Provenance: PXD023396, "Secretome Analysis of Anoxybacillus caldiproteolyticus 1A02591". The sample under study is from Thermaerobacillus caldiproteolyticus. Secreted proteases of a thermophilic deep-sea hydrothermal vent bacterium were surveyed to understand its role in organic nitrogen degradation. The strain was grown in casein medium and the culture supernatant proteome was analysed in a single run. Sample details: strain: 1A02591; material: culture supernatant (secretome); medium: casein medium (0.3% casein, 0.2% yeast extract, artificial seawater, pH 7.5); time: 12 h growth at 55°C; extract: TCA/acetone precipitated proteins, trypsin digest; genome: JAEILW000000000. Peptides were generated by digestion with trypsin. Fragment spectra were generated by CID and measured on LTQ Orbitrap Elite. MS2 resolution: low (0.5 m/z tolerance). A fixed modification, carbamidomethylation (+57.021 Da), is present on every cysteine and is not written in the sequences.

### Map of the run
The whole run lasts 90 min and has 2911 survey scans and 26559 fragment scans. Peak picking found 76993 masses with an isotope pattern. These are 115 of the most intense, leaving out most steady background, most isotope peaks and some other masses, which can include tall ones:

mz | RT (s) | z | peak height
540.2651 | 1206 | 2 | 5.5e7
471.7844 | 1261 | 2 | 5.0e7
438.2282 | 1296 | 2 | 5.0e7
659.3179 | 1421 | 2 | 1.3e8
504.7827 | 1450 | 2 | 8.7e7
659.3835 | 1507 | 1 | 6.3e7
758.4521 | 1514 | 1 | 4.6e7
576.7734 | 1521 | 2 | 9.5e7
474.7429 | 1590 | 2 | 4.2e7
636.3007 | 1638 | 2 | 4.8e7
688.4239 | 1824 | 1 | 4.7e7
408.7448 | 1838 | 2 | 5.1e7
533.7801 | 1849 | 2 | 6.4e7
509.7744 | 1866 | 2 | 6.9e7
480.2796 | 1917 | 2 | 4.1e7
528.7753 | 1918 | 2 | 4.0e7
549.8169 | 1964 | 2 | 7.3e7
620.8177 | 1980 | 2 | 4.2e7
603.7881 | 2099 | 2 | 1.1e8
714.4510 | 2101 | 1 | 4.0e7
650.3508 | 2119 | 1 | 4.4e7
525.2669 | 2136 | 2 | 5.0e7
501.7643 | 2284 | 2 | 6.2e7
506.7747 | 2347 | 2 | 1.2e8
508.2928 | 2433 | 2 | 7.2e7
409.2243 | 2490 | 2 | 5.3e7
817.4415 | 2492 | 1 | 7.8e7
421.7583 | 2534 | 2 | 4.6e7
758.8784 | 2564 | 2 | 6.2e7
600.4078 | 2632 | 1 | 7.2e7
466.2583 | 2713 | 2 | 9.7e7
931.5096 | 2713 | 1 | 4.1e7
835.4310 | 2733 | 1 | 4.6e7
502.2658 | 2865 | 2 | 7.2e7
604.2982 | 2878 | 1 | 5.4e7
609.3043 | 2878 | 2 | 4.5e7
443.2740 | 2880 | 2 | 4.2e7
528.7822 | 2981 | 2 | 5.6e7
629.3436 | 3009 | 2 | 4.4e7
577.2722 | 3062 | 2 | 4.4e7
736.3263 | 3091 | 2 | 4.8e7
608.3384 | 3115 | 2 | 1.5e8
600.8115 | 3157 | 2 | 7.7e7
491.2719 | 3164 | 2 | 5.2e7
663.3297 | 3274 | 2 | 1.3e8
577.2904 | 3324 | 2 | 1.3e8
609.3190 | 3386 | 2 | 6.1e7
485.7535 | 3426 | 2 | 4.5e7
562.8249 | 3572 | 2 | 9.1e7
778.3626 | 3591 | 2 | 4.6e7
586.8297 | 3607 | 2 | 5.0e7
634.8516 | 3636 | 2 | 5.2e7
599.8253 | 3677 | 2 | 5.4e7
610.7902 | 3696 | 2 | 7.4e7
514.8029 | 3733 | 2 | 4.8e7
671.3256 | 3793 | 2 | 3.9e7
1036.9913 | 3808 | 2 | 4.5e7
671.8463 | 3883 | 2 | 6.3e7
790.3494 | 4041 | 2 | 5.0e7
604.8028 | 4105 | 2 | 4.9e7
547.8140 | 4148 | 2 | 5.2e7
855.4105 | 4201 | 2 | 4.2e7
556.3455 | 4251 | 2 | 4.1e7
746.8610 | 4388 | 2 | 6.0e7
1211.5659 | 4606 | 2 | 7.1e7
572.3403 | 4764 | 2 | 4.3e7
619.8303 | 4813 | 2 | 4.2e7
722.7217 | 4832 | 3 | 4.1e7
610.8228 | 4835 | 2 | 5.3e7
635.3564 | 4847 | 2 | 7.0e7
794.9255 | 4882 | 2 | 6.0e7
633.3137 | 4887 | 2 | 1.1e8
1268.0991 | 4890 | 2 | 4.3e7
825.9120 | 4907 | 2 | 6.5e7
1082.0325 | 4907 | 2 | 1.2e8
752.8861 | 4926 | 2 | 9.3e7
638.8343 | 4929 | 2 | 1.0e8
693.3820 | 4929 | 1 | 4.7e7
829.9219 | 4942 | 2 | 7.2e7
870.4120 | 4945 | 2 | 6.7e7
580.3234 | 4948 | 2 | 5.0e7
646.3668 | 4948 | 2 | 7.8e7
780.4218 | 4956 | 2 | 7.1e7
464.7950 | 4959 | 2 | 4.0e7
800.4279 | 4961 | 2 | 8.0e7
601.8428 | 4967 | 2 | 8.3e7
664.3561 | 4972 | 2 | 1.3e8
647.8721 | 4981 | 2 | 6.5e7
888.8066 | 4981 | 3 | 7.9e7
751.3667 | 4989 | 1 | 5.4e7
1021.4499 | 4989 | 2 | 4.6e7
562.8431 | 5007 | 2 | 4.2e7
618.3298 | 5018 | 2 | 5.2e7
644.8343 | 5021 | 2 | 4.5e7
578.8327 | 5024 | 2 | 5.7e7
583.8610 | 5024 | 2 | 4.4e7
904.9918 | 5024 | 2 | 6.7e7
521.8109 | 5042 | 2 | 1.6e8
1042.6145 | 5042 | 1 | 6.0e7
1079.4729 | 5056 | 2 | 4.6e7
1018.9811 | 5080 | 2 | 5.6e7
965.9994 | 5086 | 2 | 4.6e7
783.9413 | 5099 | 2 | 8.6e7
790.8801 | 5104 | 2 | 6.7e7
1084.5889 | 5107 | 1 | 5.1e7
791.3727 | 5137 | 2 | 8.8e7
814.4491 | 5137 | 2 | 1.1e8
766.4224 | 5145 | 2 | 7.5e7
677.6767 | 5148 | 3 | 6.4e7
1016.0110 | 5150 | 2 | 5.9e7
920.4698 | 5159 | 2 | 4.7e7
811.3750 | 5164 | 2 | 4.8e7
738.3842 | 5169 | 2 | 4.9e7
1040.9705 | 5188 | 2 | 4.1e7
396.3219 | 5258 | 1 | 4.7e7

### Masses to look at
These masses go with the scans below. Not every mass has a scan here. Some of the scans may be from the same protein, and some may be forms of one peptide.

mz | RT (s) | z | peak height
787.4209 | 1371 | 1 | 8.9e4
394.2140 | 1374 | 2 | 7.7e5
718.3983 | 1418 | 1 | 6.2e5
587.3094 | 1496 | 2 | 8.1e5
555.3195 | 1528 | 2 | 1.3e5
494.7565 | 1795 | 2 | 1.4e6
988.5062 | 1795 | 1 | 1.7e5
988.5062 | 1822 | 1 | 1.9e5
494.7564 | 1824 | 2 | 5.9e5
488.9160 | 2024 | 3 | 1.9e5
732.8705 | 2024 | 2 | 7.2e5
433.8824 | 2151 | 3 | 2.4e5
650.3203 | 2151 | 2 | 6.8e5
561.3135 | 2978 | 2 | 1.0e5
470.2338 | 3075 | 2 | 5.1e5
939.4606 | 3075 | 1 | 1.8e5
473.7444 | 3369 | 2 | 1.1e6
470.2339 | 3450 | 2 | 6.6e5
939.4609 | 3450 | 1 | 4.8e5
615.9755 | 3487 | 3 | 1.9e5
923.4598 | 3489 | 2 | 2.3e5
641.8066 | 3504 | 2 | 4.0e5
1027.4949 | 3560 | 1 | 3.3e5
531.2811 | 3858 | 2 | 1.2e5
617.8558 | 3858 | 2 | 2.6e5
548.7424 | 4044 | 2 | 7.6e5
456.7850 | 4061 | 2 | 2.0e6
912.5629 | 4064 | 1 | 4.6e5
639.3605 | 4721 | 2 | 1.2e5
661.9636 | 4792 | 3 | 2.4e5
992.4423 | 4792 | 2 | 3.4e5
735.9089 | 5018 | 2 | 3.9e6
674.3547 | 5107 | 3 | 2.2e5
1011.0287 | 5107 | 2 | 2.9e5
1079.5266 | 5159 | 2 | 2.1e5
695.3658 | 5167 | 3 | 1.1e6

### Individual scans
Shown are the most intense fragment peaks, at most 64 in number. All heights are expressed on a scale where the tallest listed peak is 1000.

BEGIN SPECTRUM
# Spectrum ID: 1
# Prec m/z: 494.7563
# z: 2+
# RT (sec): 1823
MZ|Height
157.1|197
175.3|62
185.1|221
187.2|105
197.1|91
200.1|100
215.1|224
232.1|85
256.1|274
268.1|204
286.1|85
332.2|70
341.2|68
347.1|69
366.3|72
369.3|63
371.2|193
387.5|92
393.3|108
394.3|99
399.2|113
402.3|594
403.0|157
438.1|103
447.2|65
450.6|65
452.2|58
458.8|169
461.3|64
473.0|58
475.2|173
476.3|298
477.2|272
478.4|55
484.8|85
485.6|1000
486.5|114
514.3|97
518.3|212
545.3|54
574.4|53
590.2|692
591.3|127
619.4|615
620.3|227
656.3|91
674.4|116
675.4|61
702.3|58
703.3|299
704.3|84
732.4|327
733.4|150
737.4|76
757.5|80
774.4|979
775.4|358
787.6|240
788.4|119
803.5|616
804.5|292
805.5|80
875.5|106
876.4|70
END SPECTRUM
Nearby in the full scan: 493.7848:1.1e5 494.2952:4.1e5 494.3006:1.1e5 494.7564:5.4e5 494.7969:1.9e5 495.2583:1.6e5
Top hit: ITAIDQN(+0.98)GR
Confidence in the match: firm
From: Oxalate decarboxylase (HNR31_001136, A0A7V9Z5H3, Thermaerobacillus caldiproteolyticus)
Peak assignments: {"485.6": "p-H2O++", "774.4": "y7+", "590.2": "y5+", "775.4": "y7+ isotope", "703.3": "y6+", "215.1": "b2+", "268.1": "b3-H2O+", "157.1": "y1-H2O+", "371.2": "a4+", "475.2": "y4+", "591.3": "y5+ isotope", "399.2": "b4+", "875.5": "y8+", "187.2": "a2+", "514.3": "b5+", "197.1": "b2-H2O+", "286.1": "b3+", "232.1": "y2+", "704.3": "y6+ isotope", "757.5": "b7+", "876.4": "y8+ isotope", "347.1": "y3+", "175.3": "y1+"}

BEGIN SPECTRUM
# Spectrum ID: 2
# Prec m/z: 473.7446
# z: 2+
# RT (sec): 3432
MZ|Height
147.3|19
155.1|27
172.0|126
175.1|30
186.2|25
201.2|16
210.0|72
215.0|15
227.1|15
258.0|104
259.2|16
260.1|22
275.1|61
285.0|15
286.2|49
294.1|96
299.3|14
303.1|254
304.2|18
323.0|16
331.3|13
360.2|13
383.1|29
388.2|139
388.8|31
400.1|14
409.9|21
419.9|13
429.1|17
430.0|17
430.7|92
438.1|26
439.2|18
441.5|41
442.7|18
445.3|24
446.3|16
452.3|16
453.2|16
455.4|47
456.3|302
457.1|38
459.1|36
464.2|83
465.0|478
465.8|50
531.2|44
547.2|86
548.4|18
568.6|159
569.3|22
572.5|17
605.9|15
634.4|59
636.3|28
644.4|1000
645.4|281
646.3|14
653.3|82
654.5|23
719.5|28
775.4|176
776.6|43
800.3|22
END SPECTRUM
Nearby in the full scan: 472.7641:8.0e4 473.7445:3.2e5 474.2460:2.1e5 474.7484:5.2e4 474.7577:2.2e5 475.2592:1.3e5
Top hit: GNMPPGVFK
Confidence in the match: good
From: Menaquinol:cytochrome c reductase cytochrome c subunit (HNR31_001823, A0A7W0BYY7, Thermaerobacillus caldiproteolyticus)
Peak assignments: {"644.4": "y6+", "465.0": "p-H2O++", "645.4": "y6+ isotope", "303.1": "b3+", "775.4": "y7+", "388.2": "y7++", "172.0": "b2+", "294.1": "y2+", "547.2": "y5+", "653.3": "b7+", "275.1": "a3+", "286.2": "b3-NH3+", "776.6": "y7+ isotope", "383.1": "b4-NH3+", "636.3": "b7-NH3+", "155.1": "b2-NH3+", "445.3": "y8++", "654.5": "b7+ isotope", "800.3": "b8+", "548.4": "y5+ isotope"}

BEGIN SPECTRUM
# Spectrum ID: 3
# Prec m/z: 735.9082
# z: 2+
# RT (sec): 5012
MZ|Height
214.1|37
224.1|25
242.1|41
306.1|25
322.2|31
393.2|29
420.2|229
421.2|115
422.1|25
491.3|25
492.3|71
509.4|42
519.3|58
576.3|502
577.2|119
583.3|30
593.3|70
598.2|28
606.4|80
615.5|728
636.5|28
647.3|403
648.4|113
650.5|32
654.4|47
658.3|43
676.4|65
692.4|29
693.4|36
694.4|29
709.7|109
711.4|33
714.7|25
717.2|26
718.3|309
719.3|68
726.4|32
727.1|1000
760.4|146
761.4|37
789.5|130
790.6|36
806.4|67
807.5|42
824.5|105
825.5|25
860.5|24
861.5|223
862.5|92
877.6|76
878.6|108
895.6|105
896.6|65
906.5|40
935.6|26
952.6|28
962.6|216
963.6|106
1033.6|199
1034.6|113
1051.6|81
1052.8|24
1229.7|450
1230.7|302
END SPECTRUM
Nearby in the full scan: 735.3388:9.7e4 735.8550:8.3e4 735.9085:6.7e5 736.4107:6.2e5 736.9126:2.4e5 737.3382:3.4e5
Top hit: QLPVATTLAGVNMR
Confidence in the match: firm
From: Oxalate decarboxylase (HNR31_001136, A0A7V9Z5H3, Thermaerobacillus caldiproteolyticus)
Peak assignments: {"727.1": "p-H2O++", "615.5": "y12++", "576.3": "y5+", "1229.7": "y12+", "647.3": "y6+", "1230.7": "y12+ isotope", "420.2": "y3+", "861.5": "y8+", "962.6": "y9+", "1033.6": "y10+", "760.4": "y7+", "577.2": "y5+ isotope", "648.4": "y6+ isotope", "1034.6": "y10+ isotope", "878.6": "b9-NH3+", "963.6": "y9+ isotope", "895.6": "b9+", "824.5": "b8+", "862.5": "y8+ isotope", "1051.6": "b11+", "877.6": "b9-H2O+", "492.3": "b5-NH3+", "593.3": "b6-NH3+", "806.4": "b8-H2O+", "896.6": "b9+ isotope", "519.3": "y4+", "509.4": "b5+", "242.1": "b2+", "761.4": "y7+ isotope", "693.4": "b7-H2O+", "711.4": "b7+", "322.2": "b3-NH3+", "952.6": "b10+", "935.6": "b10-NH3+", "825.5": "b8+ isotope", "306.1": "y2+", "224.1": "b2-H2O+", "491.3": "b5-H2O+", "1052.8": "b11+ isotope"}

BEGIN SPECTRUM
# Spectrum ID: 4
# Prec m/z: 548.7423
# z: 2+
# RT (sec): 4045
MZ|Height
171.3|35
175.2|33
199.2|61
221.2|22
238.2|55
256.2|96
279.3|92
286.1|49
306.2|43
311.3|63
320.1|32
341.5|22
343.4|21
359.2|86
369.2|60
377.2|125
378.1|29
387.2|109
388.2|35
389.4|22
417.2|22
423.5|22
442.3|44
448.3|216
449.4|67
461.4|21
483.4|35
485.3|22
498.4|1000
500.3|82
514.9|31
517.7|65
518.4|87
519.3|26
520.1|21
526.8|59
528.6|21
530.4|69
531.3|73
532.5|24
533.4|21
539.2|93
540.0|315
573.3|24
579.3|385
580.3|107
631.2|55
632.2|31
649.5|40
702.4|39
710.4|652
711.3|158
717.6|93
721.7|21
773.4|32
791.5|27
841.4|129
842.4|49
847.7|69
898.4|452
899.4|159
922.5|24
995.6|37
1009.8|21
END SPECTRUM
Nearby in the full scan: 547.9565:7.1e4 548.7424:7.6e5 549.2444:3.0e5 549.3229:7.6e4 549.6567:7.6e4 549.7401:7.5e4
Top hit: TPGMMMAAMR
Confidence in the match: firm
From: Dihydroxy-acid dehydratase (ilvD, A0A7V9Z6U5, Thermaerobacillus caldiproteolyticus)
Peak assignments: {"498.4": "y9++", "710.4": "y6+", "898.4": "y8+", "579.3": "y5+", "540.0": "p-H2O++", "448.3": "y4+", "899.4": "y8+ isotope", "711.3": "y6+ isotope", "841.4": "y7+", "377.2": "y3+", "387.2": "b4+", "580.3": "y5+ isotope", "256.2": "b3+", "518.4": "b5+", "359.2": "a4+ or y3-H2O+", "500.3": "b5-H2O+", "449.4": "y4+ isotope", "199.2": "b2+", "369.2": "b4-H2O+", "631.2": "b6-H2O+", "238.2": "b3-H2O+", "842.4": "y7+ isotope", "306.2": "y2+", "702.4": "b7-H2O+", "388.2": "b4+ isotope", "175.2": "y1+", "773.4": "b8-H2O+", "378.1": "y3+ isotope", "791.5": "b8+", "519.3": "b5+ isotope", "922.5": "b9+"}

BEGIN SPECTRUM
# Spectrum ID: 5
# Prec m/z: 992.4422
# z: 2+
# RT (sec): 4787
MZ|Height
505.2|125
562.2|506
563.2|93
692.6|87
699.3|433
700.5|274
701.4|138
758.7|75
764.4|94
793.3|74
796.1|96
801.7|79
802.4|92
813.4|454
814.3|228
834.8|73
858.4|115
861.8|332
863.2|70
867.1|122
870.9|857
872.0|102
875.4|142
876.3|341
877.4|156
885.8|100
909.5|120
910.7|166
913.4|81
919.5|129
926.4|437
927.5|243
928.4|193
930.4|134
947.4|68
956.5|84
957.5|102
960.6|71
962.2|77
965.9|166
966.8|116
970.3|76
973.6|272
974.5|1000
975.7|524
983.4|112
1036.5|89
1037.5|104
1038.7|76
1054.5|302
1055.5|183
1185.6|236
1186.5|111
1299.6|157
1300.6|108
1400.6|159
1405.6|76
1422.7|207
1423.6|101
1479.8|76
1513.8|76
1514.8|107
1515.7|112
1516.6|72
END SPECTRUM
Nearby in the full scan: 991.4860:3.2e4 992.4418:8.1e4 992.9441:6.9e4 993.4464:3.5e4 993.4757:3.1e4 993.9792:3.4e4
Top hit: FSFSDTNMQLNHGGWSR
Confidence in the match: firm
From: Oxalate decarboxylase (HNR31_001136, A0A7V9Z5H3, Thermaerobacillus caldiproteolyticus)
Peak assignments: {"562.2": "y5+", "813.4": "y7+", "926.4": "y8+", "699.3": "y6+", "861.8": "b15++", "1054.5": "y9+", "927.5": "y8+ isotope", "1185.6": "y10+", "814.3": "y7+ isotope", "1422.7": "b12+", "1055.5": "y9+ isotope", "1400.6": "y12+", "1299.6": "y11+", "875.4": "y15++", "930.4": "b8+", "505.2": "y4+", "983.4": "p-H2O++", "1515.7": "y13+", "1186.5": "y10+ isotope", "1300.6": "y11+ isotope", "1037.5": "y9-NH3+", "1423.6": "b12+ isotope", "563.2": "y5+ isotope", "1036.5": "y9-H2O+", "913.4": "b8-NH3+", "801.7": "y14++", "1405.6": "b12-NH3+", "1479.8": "b13+", "1038.7": "y9-NH3+ isotope", "758.7": "y13++", "1516.6": "y13+ isotope"}

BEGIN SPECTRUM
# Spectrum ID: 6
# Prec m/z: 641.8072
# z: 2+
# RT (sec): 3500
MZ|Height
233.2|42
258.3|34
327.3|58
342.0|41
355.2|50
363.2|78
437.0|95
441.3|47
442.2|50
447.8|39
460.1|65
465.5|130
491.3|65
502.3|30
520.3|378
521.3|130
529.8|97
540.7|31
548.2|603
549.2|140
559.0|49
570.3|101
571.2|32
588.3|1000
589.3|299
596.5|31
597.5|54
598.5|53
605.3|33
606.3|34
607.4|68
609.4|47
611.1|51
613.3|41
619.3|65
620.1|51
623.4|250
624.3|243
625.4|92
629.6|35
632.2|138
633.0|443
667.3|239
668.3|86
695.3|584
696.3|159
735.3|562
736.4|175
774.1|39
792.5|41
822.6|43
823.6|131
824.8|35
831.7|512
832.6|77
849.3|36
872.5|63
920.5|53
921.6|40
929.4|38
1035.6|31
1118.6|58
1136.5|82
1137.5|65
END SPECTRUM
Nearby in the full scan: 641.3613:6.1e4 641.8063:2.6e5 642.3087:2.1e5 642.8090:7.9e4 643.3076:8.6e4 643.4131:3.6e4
Top hit: (-17.03)-QIEGHFPGASEK
Confidence in the match: firm
From: adenine deaminase (HNR31_003667, A0A7V9ZA24, Thermaerobacillus caldiproteolyticus)
Peak assignments: {"588.3": "y6+", "548.2": "b5+", "695.3": "b6+", "735.3": "y7+", "633.0": "p-H2O++", "520.3": "a5+", "589.3": "y6+ isotope", "736.4": "y7+ isotope", "696.3": "b6+ isotope", "549.2": "b5+ isotope", "465.5": "y9++", "570.3": "y6-H2O+", "529.8": "y10++", "437.0": "y8++", "1136.5": "b11+", "363.2": "y3+", "491.3": "y5+", "1137.5": "b11+ isotope", "872.5": "y8+", "1118.6": "b11-H2O+", "920.5": "b9+", "921.6": "b9+ isotope", "929.4": "y9+", "849.3": "b8+"}

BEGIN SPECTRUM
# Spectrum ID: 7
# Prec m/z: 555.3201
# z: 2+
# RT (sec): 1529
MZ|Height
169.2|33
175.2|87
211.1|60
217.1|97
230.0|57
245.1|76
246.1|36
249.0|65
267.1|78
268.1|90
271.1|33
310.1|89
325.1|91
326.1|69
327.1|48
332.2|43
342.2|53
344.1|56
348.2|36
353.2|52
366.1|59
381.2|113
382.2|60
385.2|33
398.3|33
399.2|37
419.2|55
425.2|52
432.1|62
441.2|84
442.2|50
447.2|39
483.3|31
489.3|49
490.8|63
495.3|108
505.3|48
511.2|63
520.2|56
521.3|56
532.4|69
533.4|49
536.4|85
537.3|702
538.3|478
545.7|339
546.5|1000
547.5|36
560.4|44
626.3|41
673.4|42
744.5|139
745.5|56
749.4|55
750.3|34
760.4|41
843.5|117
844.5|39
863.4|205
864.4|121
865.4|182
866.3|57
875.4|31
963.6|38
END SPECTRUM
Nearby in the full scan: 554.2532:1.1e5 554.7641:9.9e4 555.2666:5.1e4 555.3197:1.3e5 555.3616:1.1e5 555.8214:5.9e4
Top hit: EHVAIIDGKK
Confidence in the match: firm
From: adenine deaminase (HNR31_003667, A0A7V9ZA24, Thermaerobacillus caldiproteolyticus)
Peak assignments: {"546.5": "p-H2O++", "744.5": "y7+", "843.5": "y8+", "267.1": "b2+", "532.4": "b5-H2O+", "249.0": "b2-H2O+", "366.1": "b3+", "745.5": "y7+ isotope", "419.2": "b4-H2O+", "560.4": "y5+", "332.2": "y3+", "673.4": "y6+", "760.4": "b7-H2O+", "844.5": "y8+ isotope", "447.2": "y4+", "348.2": "b3-H2O+"}

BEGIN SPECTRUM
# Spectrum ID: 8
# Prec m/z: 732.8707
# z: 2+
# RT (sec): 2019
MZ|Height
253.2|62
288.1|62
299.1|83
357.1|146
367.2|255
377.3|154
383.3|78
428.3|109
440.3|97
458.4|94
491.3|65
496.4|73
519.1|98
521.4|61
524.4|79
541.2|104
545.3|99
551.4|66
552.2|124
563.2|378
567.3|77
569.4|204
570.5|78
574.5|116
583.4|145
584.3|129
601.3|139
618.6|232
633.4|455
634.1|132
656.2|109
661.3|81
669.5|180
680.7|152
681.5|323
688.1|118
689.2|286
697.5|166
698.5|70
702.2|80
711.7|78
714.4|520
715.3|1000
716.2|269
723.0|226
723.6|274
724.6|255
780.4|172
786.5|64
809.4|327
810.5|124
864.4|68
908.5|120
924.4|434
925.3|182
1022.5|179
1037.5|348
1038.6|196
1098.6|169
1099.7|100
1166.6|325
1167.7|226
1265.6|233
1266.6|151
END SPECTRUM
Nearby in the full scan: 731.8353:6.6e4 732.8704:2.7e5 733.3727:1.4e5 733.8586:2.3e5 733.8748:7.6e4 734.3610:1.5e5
Top hit: AQVEIDKNAEGYK
Confidence in the match: firm
From: Menaquinol:cytochrome c reductase cytochrome c subunit (HNR31_001823, A0A7W0BYY7, Thermaerobacillus caldiproteolyticus)
Peak assignments: {"633.4": "y11++", "924.4": "y8+", "1037.5": "y9+", "809.4": "y7+", "1166.6": "y10+", "681.5": "y6+", "367.2": "y3+", "1265.6": "y11+", "1167.7": "y10+ isotope", "1038.6": "y9+ isotope", "925.3": "y8+ isotope", "1098.6": "b10+", "697.5": "y12++", "1266.6": "y11+ isotope", "810.5": "y7+ isotope", "428.3": "b4+", "656.2": "b6+", "541.2": "b5+", "1099.7": "b10+ isotope", "299.1": "b3+", "524.4": "b5-NH3+", "567.3": "y5+", "496.4": "y4+"}

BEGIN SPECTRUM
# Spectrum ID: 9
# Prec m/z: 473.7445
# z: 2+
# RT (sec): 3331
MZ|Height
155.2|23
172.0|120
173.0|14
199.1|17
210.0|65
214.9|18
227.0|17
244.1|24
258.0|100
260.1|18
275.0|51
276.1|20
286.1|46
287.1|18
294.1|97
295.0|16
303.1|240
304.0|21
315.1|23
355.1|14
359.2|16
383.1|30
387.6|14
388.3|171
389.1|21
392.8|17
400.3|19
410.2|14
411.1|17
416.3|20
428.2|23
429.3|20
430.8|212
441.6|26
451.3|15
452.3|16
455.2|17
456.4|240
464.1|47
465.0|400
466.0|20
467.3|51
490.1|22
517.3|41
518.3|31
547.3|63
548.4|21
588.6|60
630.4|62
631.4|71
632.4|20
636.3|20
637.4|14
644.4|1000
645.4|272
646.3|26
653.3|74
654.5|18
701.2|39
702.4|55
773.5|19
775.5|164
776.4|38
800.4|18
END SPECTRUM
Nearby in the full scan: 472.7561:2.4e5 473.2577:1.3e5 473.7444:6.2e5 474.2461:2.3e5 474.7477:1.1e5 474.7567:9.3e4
Same precursor as scan 2, but 2 min earlier. Recurring here: scan 2's b2+, b3+, b7+, y2+, y5+, y6+, y7+ and y7++.
Top hit: GNMPPGVFK
Confidence in the match: good
From: Menaquinol:cytochrome c reductase cytochrome c subunit (HNR31_001823, A0A7W0BYY7, Thermaerobacillus caldiproteolyticus)
Peak assignments: {"644.4": "y6+", "465.0": "p-H2O++", "645.4": "y6+ isotope", "303.1": "b3+", "388.3": "y7++", "775.5": "y7+", "172.0": "b2+", "294.1": "y2+", "653.3": "b7+", "547.3": "y5+", "275.0": "a3+", "286.1": "b3-NH3+", "776.4": "y7+ isotope", "383.1": "b4-NH3+", "155.2": "b2-NH3+", "548.4": "y5+ isotope", "636.3": "b7-NH3+", "654.5": "b7+ isotope"}

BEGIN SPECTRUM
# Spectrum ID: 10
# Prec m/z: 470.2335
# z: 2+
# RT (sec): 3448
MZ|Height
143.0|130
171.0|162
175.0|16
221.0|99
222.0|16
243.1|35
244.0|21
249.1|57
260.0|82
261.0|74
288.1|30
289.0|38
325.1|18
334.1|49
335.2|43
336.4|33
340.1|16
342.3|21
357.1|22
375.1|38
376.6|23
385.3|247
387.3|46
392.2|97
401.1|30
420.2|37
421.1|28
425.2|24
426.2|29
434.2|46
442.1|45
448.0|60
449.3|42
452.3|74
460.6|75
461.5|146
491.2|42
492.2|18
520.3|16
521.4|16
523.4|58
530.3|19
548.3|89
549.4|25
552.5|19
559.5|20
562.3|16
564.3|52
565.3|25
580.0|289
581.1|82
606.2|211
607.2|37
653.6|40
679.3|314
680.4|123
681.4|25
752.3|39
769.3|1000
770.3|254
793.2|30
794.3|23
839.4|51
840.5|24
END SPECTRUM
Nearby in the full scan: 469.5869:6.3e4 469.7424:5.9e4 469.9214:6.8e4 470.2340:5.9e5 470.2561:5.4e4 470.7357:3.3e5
Top hit: GIYDVMNK
Confidence in the match: firm
From: adenine deaminase (HNR31_003667, A0A7V9ZA24, Thermaerobacillus caldiproteolyticus)
Peak assignments: {"769.3": "y6+", "679.3": "b6+", "770.3": "y6+ isotope", "385.3": "y6++", "606.2": "y5+", "171.0": "b2+", "461.5": "p-H2O++", "143.0": "a2+", "680.4": "b6+ isotope", "392.2": "y3+", "548.3": "b5+", "334.1": "b3+", "449.3": "b4+", "491.2": "y4+", "752.3": "y6-NH3+", "607.2": "y5+ isotope", "243.1": "y2-H2O+", "793.2": "b7+", "549.4": "b5+ isotope", "492.2": "y4+ isotope"}

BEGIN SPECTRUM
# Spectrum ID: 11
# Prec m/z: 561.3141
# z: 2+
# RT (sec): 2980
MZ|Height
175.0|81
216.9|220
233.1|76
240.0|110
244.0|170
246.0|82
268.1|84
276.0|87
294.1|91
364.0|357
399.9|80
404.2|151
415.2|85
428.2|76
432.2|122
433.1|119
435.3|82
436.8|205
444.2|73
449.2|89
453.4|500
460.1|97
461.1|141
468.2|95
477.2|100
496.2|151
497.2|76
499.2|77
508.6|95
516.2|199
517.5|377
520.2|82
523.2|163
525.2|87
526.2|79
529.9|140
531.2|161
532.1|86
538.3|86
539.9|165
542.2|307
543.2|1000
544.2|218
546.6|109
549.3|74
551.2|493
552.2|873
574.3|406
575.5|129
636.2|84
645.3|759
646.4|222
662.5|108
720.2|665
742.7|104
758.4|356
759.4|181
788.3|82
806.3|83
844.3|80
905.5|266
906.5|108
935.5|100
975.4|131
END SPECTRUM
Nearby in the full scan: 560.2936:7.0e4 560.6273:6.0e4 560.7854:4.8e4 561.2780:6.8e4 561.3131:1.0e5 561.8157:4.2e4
Top hit: SEFIAGLKEK
Confidence in the match: firm
From: Menaquinol:cytochrome c reductase cytochrome c subunit (HNR31_001823, A0A7W0BYY7, Thermaerobacillus caldiproteolyticus)
Peak assignments: {"552.2": "p-H2O++", "645.3": "y6+", "453.4": "y8++", "574.3": "y5+", "364.0": "b3+", "758.4": "y7+", "905.5": "y8+", "646.4": "y6+ isotope", "216.9": "b2+", "759.4": "y7+ isotope", "404.2": "y3+", "975.4": "b9+", "575.5": "y5+ isotope", "906.5": "y8+ isotope", "477.2": "b4+", "449.2": "a4+", "276.0": "y2+", "520.2": "a5+", "499.2": "y4-H2O+", "444.2": "y8-H2O++"}

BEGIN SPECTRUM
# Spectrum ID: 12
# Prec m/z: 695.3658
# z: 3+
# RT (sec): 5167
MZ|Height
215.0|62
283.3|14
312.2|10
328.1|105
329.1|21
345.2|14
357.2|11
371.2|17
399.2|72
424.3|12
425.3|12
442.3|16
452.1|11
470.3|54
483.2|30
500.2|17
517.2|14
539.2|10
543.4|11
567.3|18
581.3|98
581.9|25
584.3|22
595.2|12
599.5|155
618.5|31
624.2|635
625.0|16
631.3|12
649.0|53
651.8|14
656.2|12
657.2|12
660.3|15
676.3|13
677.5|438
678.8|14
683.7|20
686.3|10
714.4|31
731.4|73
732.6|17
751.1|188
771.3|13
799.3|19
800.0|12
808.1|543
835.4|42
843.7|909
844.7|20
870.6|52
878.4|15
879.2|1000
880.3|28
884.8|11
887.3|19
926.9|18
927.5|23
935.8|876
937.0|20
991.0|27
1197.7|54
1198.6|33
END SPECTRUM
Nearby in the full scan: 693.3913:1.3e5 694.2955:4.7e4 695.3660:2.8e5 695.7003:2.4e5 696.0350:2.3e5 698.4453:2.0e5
Top hit: DVLAANFGVPESAFAHIPTK
Confidence in the match: firm
From: Oxalate decarboxylase (HNR31_001136, A0A7V9Z5H3, Thermaerobacillus caldiproteolyticus)
Peak assignments: {"879.2": "y17++", "843.7": "y16++", "935.8": "y18++", "624.2": "y18+++", "808.1": "y15++", "677.5": "y13++", "751.1": "y14++", "599.5": "y11++", "328.1": "b3+", "731.4": "b7+", "399.2": "b4+", "215.0": "b2+", "1197.7": "y11+", "470.3": "b5+", "649.0": "y12++", "1198.6": "y11+ isotope", "714.4": "b7-NH3+", "584.3": "b6+"}

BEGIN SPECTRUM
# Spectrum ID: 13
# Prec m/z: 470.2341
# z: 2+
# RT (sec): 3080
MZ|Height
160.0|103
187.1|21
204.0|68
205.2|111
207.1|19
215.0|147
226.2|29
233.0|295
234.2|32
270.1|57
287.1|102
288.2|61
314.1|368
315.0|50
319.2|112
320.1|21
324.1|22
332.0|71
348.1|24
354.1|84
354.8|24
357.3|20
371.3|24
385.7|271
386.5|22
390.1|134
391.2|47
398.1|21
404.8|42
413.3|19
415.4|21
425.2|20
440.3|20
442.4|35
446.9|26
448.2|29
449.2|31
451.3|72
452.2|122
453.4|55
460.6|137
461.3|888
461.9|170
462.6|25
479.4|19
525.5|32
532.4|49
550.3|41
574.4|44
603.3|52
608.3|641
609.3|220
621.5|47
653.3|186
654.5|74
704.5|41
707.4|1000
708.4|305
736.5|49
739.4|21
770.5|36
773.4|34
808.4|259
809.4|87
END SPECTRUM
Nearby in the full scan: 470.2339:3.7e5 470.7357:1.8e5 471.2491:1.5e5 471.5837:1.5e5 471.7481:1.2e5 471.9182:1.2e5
Top hit: MTVFAAN(+0.98)GK
Confidence in the match: firm
From: Oxalate decarboxylase (HNR31_001136, A0A7V9Z5H3, Thermaerobacillus caldiproteolyticus)
Peak assignments: {"707.4": "y7+", "608.3": "y6+", "314.1": "b3-H2O+", "708.4": "y7+ isotope", "233.0": "b2+", "808.4": "y8+", "609.3": "y6+ isotope", "215.0": "b2-H2O+", "390.1": "y4+", "319.2": "y3+", "205.2": "a2+", "809.4": "y8+ isotope", "354.1": "y7++", "332.0": "b3+", "204.0": "y2+", "603.3": "b6-H2O+", "391.2": "y4+ isotope", "550.3": "b5+", "187.1": "y2-NH3+"}

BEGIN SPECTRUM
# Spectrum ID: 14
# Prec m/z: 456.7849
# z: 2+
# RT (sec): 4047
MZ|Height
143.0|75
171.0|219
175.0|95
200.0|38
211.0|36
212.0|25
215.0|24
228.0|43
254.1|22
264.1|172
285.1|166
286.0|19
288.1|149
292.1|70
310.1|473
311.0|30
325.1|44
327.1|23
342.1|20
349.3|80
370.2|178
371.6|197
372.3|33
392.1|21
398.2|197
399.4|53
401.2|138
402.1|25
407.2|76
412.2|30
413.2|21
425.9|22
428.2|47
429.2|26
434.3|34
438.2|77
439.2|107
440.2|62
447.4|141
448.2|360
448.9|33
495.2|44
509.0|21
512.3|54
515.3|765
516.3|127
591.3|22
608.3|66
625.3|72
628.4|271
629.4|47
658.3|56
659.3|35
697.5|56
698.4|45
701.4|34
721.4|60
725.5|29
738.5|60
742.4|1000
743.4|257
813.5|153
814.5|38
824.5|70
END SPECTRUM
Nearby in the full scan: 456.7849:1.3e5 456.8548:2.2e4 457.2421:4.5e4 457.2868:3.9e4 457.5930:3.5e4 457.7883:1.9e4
Top hit: VANINLLR
Confidence in the match: firm
From: adenine deaminase (HNR31_003667, A0A7V9ZA24, Thermaerobacillus caldiproteolyticus)
Peak assignments: {"742.4": "y6+", "515.3": "y4+", "448.2": "p-H2O++", "628.4": "y5+", "743.4": "y6+ isotope", "171.0": "b2+", "398.2": "b4+", "371.6": "y6++", "370.2": "a4+", "285.1": "b3+", "813.5": "y7+", "288.1": "y2+", "401.2": "y3+", "516.3": "y4+ isotope", "175.0": "y1+", "407.2": "y7++", "143.0": "a2+", "625.3": "b6+", "608.3": "b6-NH3+", "721.4": "b7-NH3+", "738.5": "b7+", "512.3": "b5+", "399.4": "b4+ isotope", "629.4": "y5+ isotope", "495.2": "b5-NH3+", "814.5": "y7+ isotope", "725.5": "y6-NH3+", "402.1": "y3+ isotope"}

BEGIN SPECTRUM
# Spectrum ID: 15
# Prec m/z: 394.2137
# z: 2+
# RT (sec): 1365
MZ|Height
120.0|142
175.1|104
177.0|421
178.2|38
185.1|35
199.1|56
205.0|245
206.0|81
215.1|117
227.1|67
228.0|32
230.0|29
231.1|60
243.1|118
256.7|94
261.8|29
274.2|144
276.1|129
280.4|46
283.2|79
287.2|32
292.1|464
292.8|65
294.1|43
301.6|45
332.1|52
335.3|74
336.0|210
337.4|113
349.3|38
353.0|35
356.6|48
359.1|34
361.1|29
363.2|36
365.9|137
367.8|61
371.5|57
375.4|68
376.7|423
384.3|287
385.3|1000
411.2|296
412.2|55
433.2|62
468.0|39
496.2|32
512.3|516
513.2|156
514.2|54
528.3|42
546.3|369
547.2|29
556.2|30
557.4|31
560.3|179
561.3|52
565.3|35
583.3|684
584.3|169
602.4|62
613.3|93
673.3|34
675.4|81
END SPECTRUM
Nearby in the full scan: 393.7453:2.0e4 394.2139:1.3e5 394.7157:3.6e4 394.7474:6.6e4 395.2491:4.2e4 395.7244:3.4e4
Top hit: GFATHVR
Confidence in the match: firm
From: adenine deaminase (HNR31_003667, A0A7V9ZA24, Thermaerobacillus caldiproteolyticus)
Peak assignments: {"385.3": "p-H2O++", "583.3": "y5+", "512.3": "y4+", "292.1": "y5++", "177.0": "a2+", "411.2": "y3+", "205.0": "b2+", "584.3": "y5+ isotope", "513.2": "y4+ isotope", "274.2": "y2+", "120.0": "imm F", "365.9": "y6++", "276.1": "b3+", "175.1": "y1+", "256.7": "y4++", "613.3": "b6+", "412.2": "y3+ isotope", "514.2": "b5+", "565.3": "y5-H2O+", "359.1": "b4-H2O+", "496.2": "b5-H2O+"}

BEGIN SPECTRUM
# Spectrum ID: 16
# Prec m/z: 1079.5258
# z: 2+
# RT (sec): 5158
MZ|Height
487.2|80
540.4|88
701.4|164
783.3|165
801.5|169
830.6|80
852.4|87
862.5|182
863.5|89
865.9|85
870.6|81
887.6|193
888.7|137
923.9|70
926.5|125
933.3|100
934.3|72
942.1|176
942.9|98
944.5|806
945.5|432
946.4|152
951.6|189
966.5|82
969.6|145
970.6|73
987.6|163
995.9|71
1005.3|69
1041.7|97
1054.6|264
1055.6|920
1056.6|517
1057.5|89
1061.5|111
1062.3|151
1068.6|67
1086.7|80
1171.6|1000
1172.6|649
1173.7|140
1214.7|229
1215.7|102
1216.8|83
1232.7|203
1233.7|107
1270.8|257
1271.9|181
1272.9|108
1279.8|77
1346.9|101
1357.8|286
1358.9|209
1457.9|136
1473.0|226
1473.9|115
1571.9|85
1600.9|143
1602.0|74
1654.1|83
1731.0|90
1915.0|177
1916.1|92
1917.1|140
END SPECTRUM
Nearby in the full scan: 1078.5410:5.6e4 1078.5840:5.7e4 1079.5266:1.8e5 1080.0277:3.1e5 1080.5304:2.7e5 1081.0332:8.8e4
Top hit: EWLEQDSVVQGGELTGWPK
Confidence in the match: firm
From: adenine deaminase (HNR31_003667, A0A7V9ZA24, Thermaerobacillus caldiproteolyticus)
Peak assignments: {"1171.6": "y11+", "1055.6": "y10-NH3+", "944.5": "y9+", "1172.6": "y11+ isotope", "1056.6": "y10-NH3+ isotope", "945.5": "y9+ isotope", "1357.8": "y13+", "1054.6": "y10-H2O+", "1270.8": "y12+", "1214.7": "b10+", "1473.0": "y14+", "1358.9": "y13+ isotope", "887.6": "y8+", "1915.0": "b17+", "801.5": "b6+", "783.3": "b6-H2O+", "701.4": "y6+", "987.6": "b8+", "969.6": "b8-H2O+", "1600.9": "y15+", "1457.9": "b13+", "926.5": "y9-H2O+", "1473.9": "y14+ isotope", "1215.7": "b10+ isotope", "1916.1": "b17+ isotope", "540.4": "b4-H2O+", "865.9": "y16++", "870.6": "b7-H2O+ or y8-NH3+", "487.2": "y4+", "1086.7": "b9+", "830.6": "y7+", "1602.0": "y15+ isotope", "1068.6": "b9-H2O+"}

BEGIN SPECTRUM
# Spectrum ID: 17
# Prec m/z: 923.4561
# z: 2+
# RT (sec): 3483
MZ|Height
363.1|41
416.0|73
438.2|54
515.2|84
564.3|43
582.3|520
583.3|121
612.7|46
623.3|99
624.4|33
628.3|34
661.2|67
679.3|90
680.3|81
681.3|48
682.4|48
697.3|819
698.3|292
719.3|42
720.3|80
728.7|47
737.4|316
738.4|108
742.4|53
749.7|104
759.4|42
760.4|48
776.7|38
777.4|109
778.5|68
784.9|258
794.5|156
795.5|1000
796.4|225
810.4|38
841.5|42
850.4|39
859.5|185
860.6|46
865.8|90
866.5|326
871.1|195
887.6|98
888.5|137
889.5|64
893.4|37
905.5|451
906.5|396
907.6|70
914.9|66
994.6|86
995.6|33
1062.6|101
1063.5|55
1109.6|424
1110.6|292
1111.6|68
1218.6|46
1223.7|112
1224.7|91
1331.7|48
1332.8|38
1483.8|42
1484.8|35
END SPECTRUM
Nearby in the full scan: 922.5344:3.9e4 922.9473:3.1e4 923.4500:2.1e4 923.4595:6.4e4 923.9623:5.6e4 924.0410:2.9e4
Top hit: DYHVIRPIDNPYSEK
Confidence in the match: firm
From: Dihydroxy-acid dehydratase (ilvD, A0A7V9Z6U5, Thermaerobacillus caldiproteolyticus)
Peak assignments: {"1109.6": "b9+", "737.4": "y6+", "1110.6": "b9+ isotope", "784.9": "y13++", "1223.7": "b10+", "738.4": "y6+ isotope", "1062.6": "y9+", "623.3": "y5+", "1224.7": "b10+ isotope", "994.6": "b8+", "515.2": "b4+", "720.3": "y6-NH3+", "1063.5": "y9+ isotope", "742.4": "b12++", "1331.7": "y11+", "1218.6": "y10+", "719.3": "y6-H2O+", "1483.8": "b12+", "363.1": "y3+", "1332.8": "y11+ isotope", "1484.8": "b12+ isotope", "628.3": "b5+", "624.4": "y5+ isotope", "995.6": "b8+ isotope"}

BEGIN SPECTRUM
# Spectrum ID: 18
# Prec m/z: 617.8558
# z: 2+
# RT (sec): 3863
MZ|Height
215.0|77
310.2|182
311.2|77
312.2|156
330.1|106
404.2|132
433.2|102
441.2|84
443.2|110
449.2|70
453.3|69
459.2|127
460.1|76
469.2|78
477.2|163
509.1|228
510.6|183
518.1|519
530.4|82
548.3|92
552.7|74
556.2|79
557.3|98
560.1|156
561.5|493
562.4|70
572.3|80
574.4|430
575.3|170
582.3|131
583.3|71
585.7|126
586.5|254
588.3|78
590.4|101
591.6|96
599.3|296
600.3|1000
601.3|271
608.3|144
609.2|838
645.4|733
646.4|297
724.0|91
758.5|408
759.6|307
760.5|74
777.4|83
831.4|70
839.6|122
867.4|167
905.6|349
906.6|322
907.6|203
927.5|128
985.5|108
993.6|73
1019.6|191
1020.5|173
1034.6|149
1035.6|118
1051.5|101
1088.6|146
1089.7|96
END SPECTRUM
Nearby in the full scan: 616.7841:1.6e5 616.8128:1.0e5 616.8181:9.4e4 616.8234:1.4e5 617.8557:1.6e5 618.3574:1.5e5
Compared with scan 11, this peptide measures about 113.08 Da heavier. The peaks in common include that scan's y3+, y5+, y6+, y7+, y8+ and y8++. Moved by the same mass: that scan's b2+ to 330.1 (b3+ here), b3+ to 477.2 (b4+ here), b4+ to 590.4 (b5+ here), b9+ to 1088.6 (b10+ here).
Top hit: LSEFIAGLKEK
Confidence in the match: firm
From: Menaquinol:cytochrome c reductase cytochrome c subunit (HNR31_001823, A0A7W0BYY7, Thermaerobacillus caldiproteolyticus)
Peak assignments: {"609.2": "p-H2O++", "645.4": "y6+", "518.1": "y9++", "561.5": "y10++", "574.4": "y5+", "758.5": "y7+", "905.6": "y8+", "646.4": "y6+ isotope", "575.3": "y5+ isotope", "477.2": "b4+", "312.2": "b3-H2O+", "1034.6": "y9+", "1088.6": "b10+", "404.2": "y3+", "459.2": "b4-H2O+", "1035.6": "y9+ isotope", "330.1": "b3+", "590.4": "b5+", "557.3": "y5-NH3+", "1089.7": "b10+ isotope", "572.3": "b5-H2O+", "556.2": "y5-H2O+", "831.4": "b8+", "449.2": "a4+", "453.3": "y8++"}

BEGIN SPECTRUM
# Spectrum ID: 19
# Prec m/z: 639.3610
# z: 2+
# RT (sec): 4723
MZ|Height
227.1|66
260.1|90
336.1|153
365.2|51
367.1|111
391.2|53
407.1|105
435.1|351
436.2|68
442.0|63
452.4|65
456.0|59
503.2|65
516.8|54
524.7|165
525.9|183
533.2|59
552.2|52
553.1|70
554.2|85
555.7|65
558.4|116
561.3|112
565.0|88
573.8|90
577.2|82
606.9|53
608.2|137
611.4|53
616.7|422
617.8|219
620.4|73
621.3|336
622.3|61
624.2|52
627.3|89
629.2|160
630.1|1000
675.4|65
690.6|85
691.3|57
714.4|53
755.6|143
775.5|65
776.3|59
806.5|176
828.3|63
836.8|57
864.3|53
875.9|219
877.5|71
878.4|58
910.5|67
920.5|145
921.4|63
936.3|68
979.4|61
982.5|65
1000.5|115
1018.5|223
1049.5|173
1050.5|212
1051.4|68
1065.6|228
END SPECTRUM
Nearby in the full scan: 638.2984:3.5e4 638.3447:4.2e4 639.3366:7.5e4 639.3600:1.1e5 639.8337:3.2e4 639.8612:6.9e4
Top hit: LVTSASTGGIMKI
Confidence in the match: firm
From: Dihydroxy-acid dehydratase (ilvD, A0A7V9Z6U5, Thermaerobacillus caldiproteolyticus)
Peak assignments: {"630.1": "p-H2O++", "1065.6": "y11+", "1018.5": "b11+", "806.5": "y8+", "1000.5": "b11-H2O+", "561.3": "y5+", "260.1": "y2+", "573.8": "b12++ or y12-H2O++", "877.5": "y9+", "391.2": "y3+"}

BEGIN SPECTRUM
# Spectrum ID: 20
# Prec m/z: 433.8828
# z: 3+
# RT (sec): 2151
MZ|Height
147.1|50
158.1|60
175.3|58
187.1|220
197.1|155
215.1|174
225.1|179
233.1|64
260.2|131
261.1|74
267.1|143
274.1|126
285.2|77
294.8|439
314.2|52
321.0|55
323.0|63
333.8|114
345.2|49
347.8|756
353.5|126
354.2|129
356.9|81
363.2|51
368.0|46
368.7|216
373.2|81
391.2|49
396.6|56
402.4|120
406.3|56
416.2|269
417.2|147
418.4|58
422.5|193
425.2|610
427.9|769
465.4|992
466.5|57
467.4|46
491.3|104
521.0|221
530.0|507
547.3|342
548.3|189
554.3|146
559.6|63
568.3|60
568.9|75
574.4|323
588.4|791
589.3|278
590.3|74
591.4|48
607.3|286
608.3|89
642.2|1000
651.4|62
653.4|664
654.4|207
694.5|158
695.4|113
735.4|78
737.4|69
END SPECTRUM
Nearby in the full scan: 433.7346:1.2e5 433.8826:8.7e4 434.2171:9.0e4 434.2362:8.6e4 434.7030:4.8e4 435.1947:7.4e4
Compared with scan 6, the neutral mass is about 17.03 Da heavier. The peaks in common include that scan's y3+, y5+, y6+, y7+, y9++ and y10++.
Top hit: QIEGHFPGASEK
Confidence in the match: firm
From: adenine deaminase (HNR31_003667, A0A7V9ZA24, Thermaerobacillus caldiproteolyticus)
Peak assignments: {"465.4": "y9++", "588.4": "y6+", "347.8": "b6-H2O++ or y10-H2O+++", "530.0": "y10++", "294.8": "y6++", "547.3": "b5-H2O+", "589.3": "y6+ isotope", "416.2": "y4-H2O+", "225.1": "b2-NH3+", "354.2": "b3-NH3+", "491.3": "y5+", "356.9": "b6++", "735.4": "y7+", "363.2": "y3+", "147.1": "y1+", "345.2": "y3-H2O+"}

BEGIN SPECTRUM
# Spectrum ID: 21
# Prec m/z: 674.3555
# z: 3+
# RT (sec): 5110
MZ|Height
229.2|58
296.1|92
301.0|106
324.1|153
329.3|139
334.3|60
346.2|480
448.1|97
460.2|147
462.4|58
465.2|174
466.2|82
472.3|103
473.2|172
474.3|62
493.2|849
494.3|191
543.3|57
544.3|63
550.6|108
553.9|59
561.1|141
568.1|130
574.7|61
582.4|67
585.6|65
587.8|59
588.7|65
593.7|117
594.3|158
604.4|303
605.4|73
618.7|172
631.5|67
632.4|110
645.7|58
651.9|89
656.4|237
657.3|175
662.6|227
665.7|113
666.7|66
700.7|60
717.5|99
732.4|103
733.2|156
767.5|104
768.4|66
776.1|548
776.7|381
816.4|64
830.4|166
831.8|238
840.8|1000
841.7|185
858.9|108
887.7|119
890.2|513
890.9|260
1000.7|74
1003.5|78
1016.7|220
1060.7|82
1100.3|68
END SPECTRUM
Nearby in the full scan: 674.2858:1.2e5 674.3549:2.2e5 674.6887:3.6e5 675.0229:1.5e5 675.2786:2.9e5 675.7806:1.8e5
Top hit: ELVESNLHVGPELMNALR
Confidence in the match: firm
From: Oxalate decarboxylase (HNR31_001136, A0A7V9Z5H3, Thermaerobacillus caldiproteolyticus)
Peak assignments: {"840.8": "y15++", "776.1": "y14++", "890.2": "y16++", "604.4": "y5+", "473.2": "y4+", "618.7": "y11++", "324.1": "b3-H2O+", "550.6": "y10++", "472.3": "y8++", "732.4": "y13++", "717.5": "y6+", "1003.5": "b9-H2O+", "1000.7": "y9+", "605.4": "y5+ isotope", "631.5": "y17+++", "588.7": "b11++", "474.3": "y4+ isotope"}

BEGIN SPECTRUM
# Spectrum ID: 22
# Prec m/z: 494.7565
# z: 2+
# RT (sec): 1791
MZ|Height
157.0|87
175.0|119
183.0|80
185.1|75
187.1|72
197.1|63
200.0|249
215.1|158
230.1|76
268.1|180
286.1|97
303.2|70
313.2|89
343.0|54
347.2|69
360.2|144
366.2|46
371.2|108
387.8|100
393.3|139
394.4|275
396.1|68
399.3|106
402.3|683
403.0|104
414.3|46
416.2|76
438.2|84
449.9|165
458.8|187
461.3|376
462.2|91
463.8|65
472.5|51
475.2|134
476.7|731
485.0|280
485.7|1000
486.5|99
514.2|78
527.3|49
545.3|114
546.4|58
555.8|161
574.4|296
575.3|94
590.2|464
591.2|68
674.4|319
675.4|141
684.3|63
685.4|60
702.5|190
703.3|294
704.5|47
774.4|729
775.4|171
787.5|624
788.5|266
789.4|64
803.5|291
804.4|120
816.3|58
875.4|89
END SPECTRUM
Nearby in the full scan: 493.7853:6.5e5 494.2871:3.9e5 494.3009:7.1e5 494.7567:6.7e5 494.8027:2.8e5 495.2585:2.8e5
Same precursor as scan 1. Shared peaks include that scan's b5+, y1+, y3+, y4+, y5+, y6+, y7+ and y8+.
Top hit: ITAIDQN(+0.98)GR
Confidence in the match: good
From: Oxalate decarboxylase (HNR31_001136, A0A7V9Z5H3, Thermaerobacillus caldiproteolyticus)
Peak assignments: {"485.7": "p-H2O++", "774.4": "y7+", "590.2": "y5+", "703.3": "y6+", "268.1": "b3-H2O+", "775.4": "y7+ isotope", "215.1": "b2+", "475.2": "y4+", "175.0": "y1+", "399.3": "b4+", "387.8": "y7++", "286.1": "b3+", "875.4": "y8+", "157.0": "y1-H2O+", "438.2": "y8++", "514.2": "b5+", "187.1": "a2+", "347.2": "y3+", "591.2": "y5+ isotope", "197.1": "b2-H2O+", "704.5": "y6+ isotope"}

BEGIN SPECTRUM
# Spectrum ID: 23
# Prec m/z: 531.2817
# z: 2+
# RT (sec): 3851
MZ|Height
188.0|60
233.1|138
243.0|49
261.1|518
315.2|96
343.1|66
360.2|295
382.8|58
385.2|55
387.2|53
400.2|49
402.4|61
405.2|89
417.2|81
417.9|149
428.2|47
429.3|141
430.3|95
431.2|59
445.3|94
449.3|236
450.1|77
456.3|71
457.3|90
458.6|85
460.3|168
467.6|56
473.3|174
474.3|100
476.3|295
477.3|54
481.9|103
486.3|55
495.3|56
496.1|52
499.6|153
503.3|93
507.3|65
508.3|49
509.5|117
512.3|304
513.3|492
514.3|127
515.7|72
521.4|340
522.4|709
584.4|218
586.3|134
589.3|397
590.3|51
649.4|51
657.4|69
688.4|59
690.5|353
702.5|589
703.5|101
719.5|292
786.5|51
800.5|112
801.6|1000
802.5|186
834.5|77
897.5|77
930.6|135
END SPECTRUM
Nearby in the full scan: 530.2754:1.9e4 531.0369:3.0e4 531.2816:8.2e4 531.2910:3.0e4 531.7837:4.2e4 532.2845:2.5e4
Top hit: MEVLIAEEK
Confidence in the match: firm
From: adenine deaminase (HNR31_003667, A0A7V9ZA24, Thermaerobacillus caldiproteolyticus)
Peak assignments: {"801.6": "y7+", "522.4": "p-H2O++", "702.5": "y6+", "261.1": "b2+", "589.3": "y5+", "476.3": "y4+", "360.2": "b3+", "802.5": "y7+ isotope", "473.3": "b4+", "233.1": "a2+", "930.6": "y8+", "586.3": "b5+", "703.5": "y6+ isotope", "445.3": "a4+", "405.2": "y3+", "897.5": "b8-H2O+", "657.4": "b6+", "477.3": "y4+ isotope", "387.2": "y3-H2O+", "590.3": "y5+ isotope", "786.5": "b7+", "243.0": "b2-H2O+"}

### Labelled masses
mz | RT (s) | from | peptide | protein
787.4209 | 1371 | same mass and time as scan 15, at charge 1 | GFATHVR | adenine deaminase (A0A7V9ZA24)
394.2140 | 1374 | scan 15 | GFATHVR | adenine deaminase (A0A7V9ZA24)
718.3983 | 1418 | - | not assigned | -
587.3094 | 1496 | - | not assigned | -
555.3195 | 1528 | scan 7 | EHVAIIDGKK | adenine deaminase (A0A7V9ZA24)
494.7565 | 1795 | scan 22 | ITAIDQN(+0.98)GR | Oxalate decarboxylase (A0A7V9Z5H3)
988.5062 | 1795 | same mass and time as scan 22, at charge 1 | ITAIDQN(+0.98)GR | Oxalate decarboxylase (A0A7V9Z5H3)
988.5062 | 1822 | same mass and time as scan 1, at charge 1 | ITAIDQN(+0.98)GR | Oxalate decarboxylase (A0A7V9Z5H3)
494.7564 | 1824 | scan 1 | ITAIDQN(+0.98)GR | Oxalate decarboxylase (A0A7V9Z5H3)
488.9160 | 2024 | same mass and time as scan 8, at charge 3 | AQVEIDKNAEGYK | Menaquinol:cytochrome c reductase cytochrome c subunit (A0A7W0BYY7)
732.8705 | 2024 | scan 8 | AQVEIDKNAEGYK | Menaquinol:cytochrome c reductase cytochrome c subunit (A0A7W0BYY7)
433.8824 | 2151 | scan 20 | QIEGHFPGASEK | adenine deaminase (A0A7V9ZA24)
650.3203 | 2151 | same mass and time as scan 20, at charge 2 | QIEGHFPGASEK | adenine deaminase (A0A7V9ZA24)
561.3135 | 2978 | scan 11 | SEFIAGLKEK | Menaquinol:cytochrome c reductase cytochrome c subunit (A0A7W0BYY7)
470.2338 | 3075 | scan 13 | MTVFAAN(+0.98)GK | Oxalate decarboxylase (A0A7V9Z5H3)
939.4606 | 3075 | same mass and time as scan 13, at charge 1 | MTVFAAN(+0.98)GK | Oxalate decarboxylase (A0A7V9Z5H3)
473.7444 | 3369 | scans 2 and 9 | GNMPPGVFK | Menaquinol:cytochrome c reductase cytochrome c subunit (A0A7W0BYY7)
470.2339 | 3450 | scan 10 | GIYDVMNK | adenine deaminase (A0A7V9ZA24)
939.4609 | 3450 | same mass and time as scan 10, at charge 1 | GIYDVMNK | adenine deaminase (A0A7V9ZA24)
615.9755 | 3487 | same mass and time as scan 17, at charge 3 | DYHVIRPIDNPYSEK | ilvD
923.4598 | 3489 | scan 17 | DYHVIRPIDNPYSEK | ilvD
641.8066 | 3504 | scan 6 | (-17.03)-QIEGHFPGASEK | adenine deaminase (A0A7V9ZA24)
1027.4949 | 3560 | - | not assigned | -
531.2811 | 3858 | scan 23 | MEVLIAEEK | adenine deaminase (A0A7V9ZA24)
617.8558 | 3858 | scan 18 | LSEFIAGLKEK | Menaquinol:cytochrome c reductase cytochrome c subunit (A0A7W0BYY7)
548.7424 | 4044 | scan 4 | TPGMMMAAMR | ilvD
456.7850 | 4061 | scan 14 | VANINLLR | adenine deaminase (A0A7V9ZA24)
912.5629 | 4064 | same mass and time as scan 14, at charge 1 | VANINLLR | adenine deaminase (A0A7V9ZA24)
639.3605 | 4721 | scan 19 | LVTSASTGGIMKI | ilvD
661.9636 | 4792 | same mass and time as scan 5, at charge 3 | FSFSDTNMQLNHGGWSR | Oxalate decarboxylase (A0A7V9Z5H3)
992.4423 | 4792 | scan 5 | FSFSDTNMQLNHGGWSR | Oxalate decarboxylase (A0A7V9Z5H3)
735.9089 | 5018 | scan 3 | QLPVATTLAGVNMR | Oxalate decarboxylase (A0A7V9Z5H3)
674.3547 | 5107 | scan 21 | ELVESNLHVGPELMNALR | Oxalate decarboxylase (A0A7V9Z5H3)
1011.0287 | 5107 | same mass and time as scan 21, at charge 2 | ELVESNLHVGPELMNALR | Oxalate decarboxylase (A0A7V9Z5H3)
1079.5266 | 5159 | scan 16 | EWLEQDSVVQGGELTGWPK | adenine deaminase (A0A7V9ZA24)
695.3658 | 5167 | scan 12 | DVLAANFGVPESAFAHIPTK | Oxalate decarboxylase (A0A7V9Z5H3)

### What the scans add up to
- Scans 1, 3, 5, 12, 13, 21 and 22: 6 peptides of Oxalate decarboxylase (HNR31_001136, A0A7V9Z5H3, Thermaerobacillus caldiproteolyticus). These scans cover residues 58-74, 80-93, 120-128, 186-205, 299-307 and 363-380 of its 402 residues.
- Scans 2, 8, 9, 11 and 18: 4 peptides of Menaquinol:cytochrome c reductase cytochrome c subunit (HNR31_001823, A0A7W0BYY7, Thermaerobacillus caldiproteolyticus). These scans cover residues 173-185, 228-236 and 245-255 of its 255 residues.
- Scans 4, 17 and 19: 3 peptides of Dihydroxy-acid dehydratase (ilvD, A0A7V9Z6U5, Thermaerobacillus caldiproteolyticus). These scans cover residues 127-136, 362-376 and 547-559 of its 559 residues.
- Scans 6, 7, 10, 14, 15, 16, 20 and 23: 7 peptides of adenine deaminase (HNR31_003667, A0A7V9ZA24, Thermaerobacillus caldiproteolyticus). These scans cover residues 15-24, 167-185, 206-217, 338-345, 452-458, 519-527 and 564-571 of its 580 residues.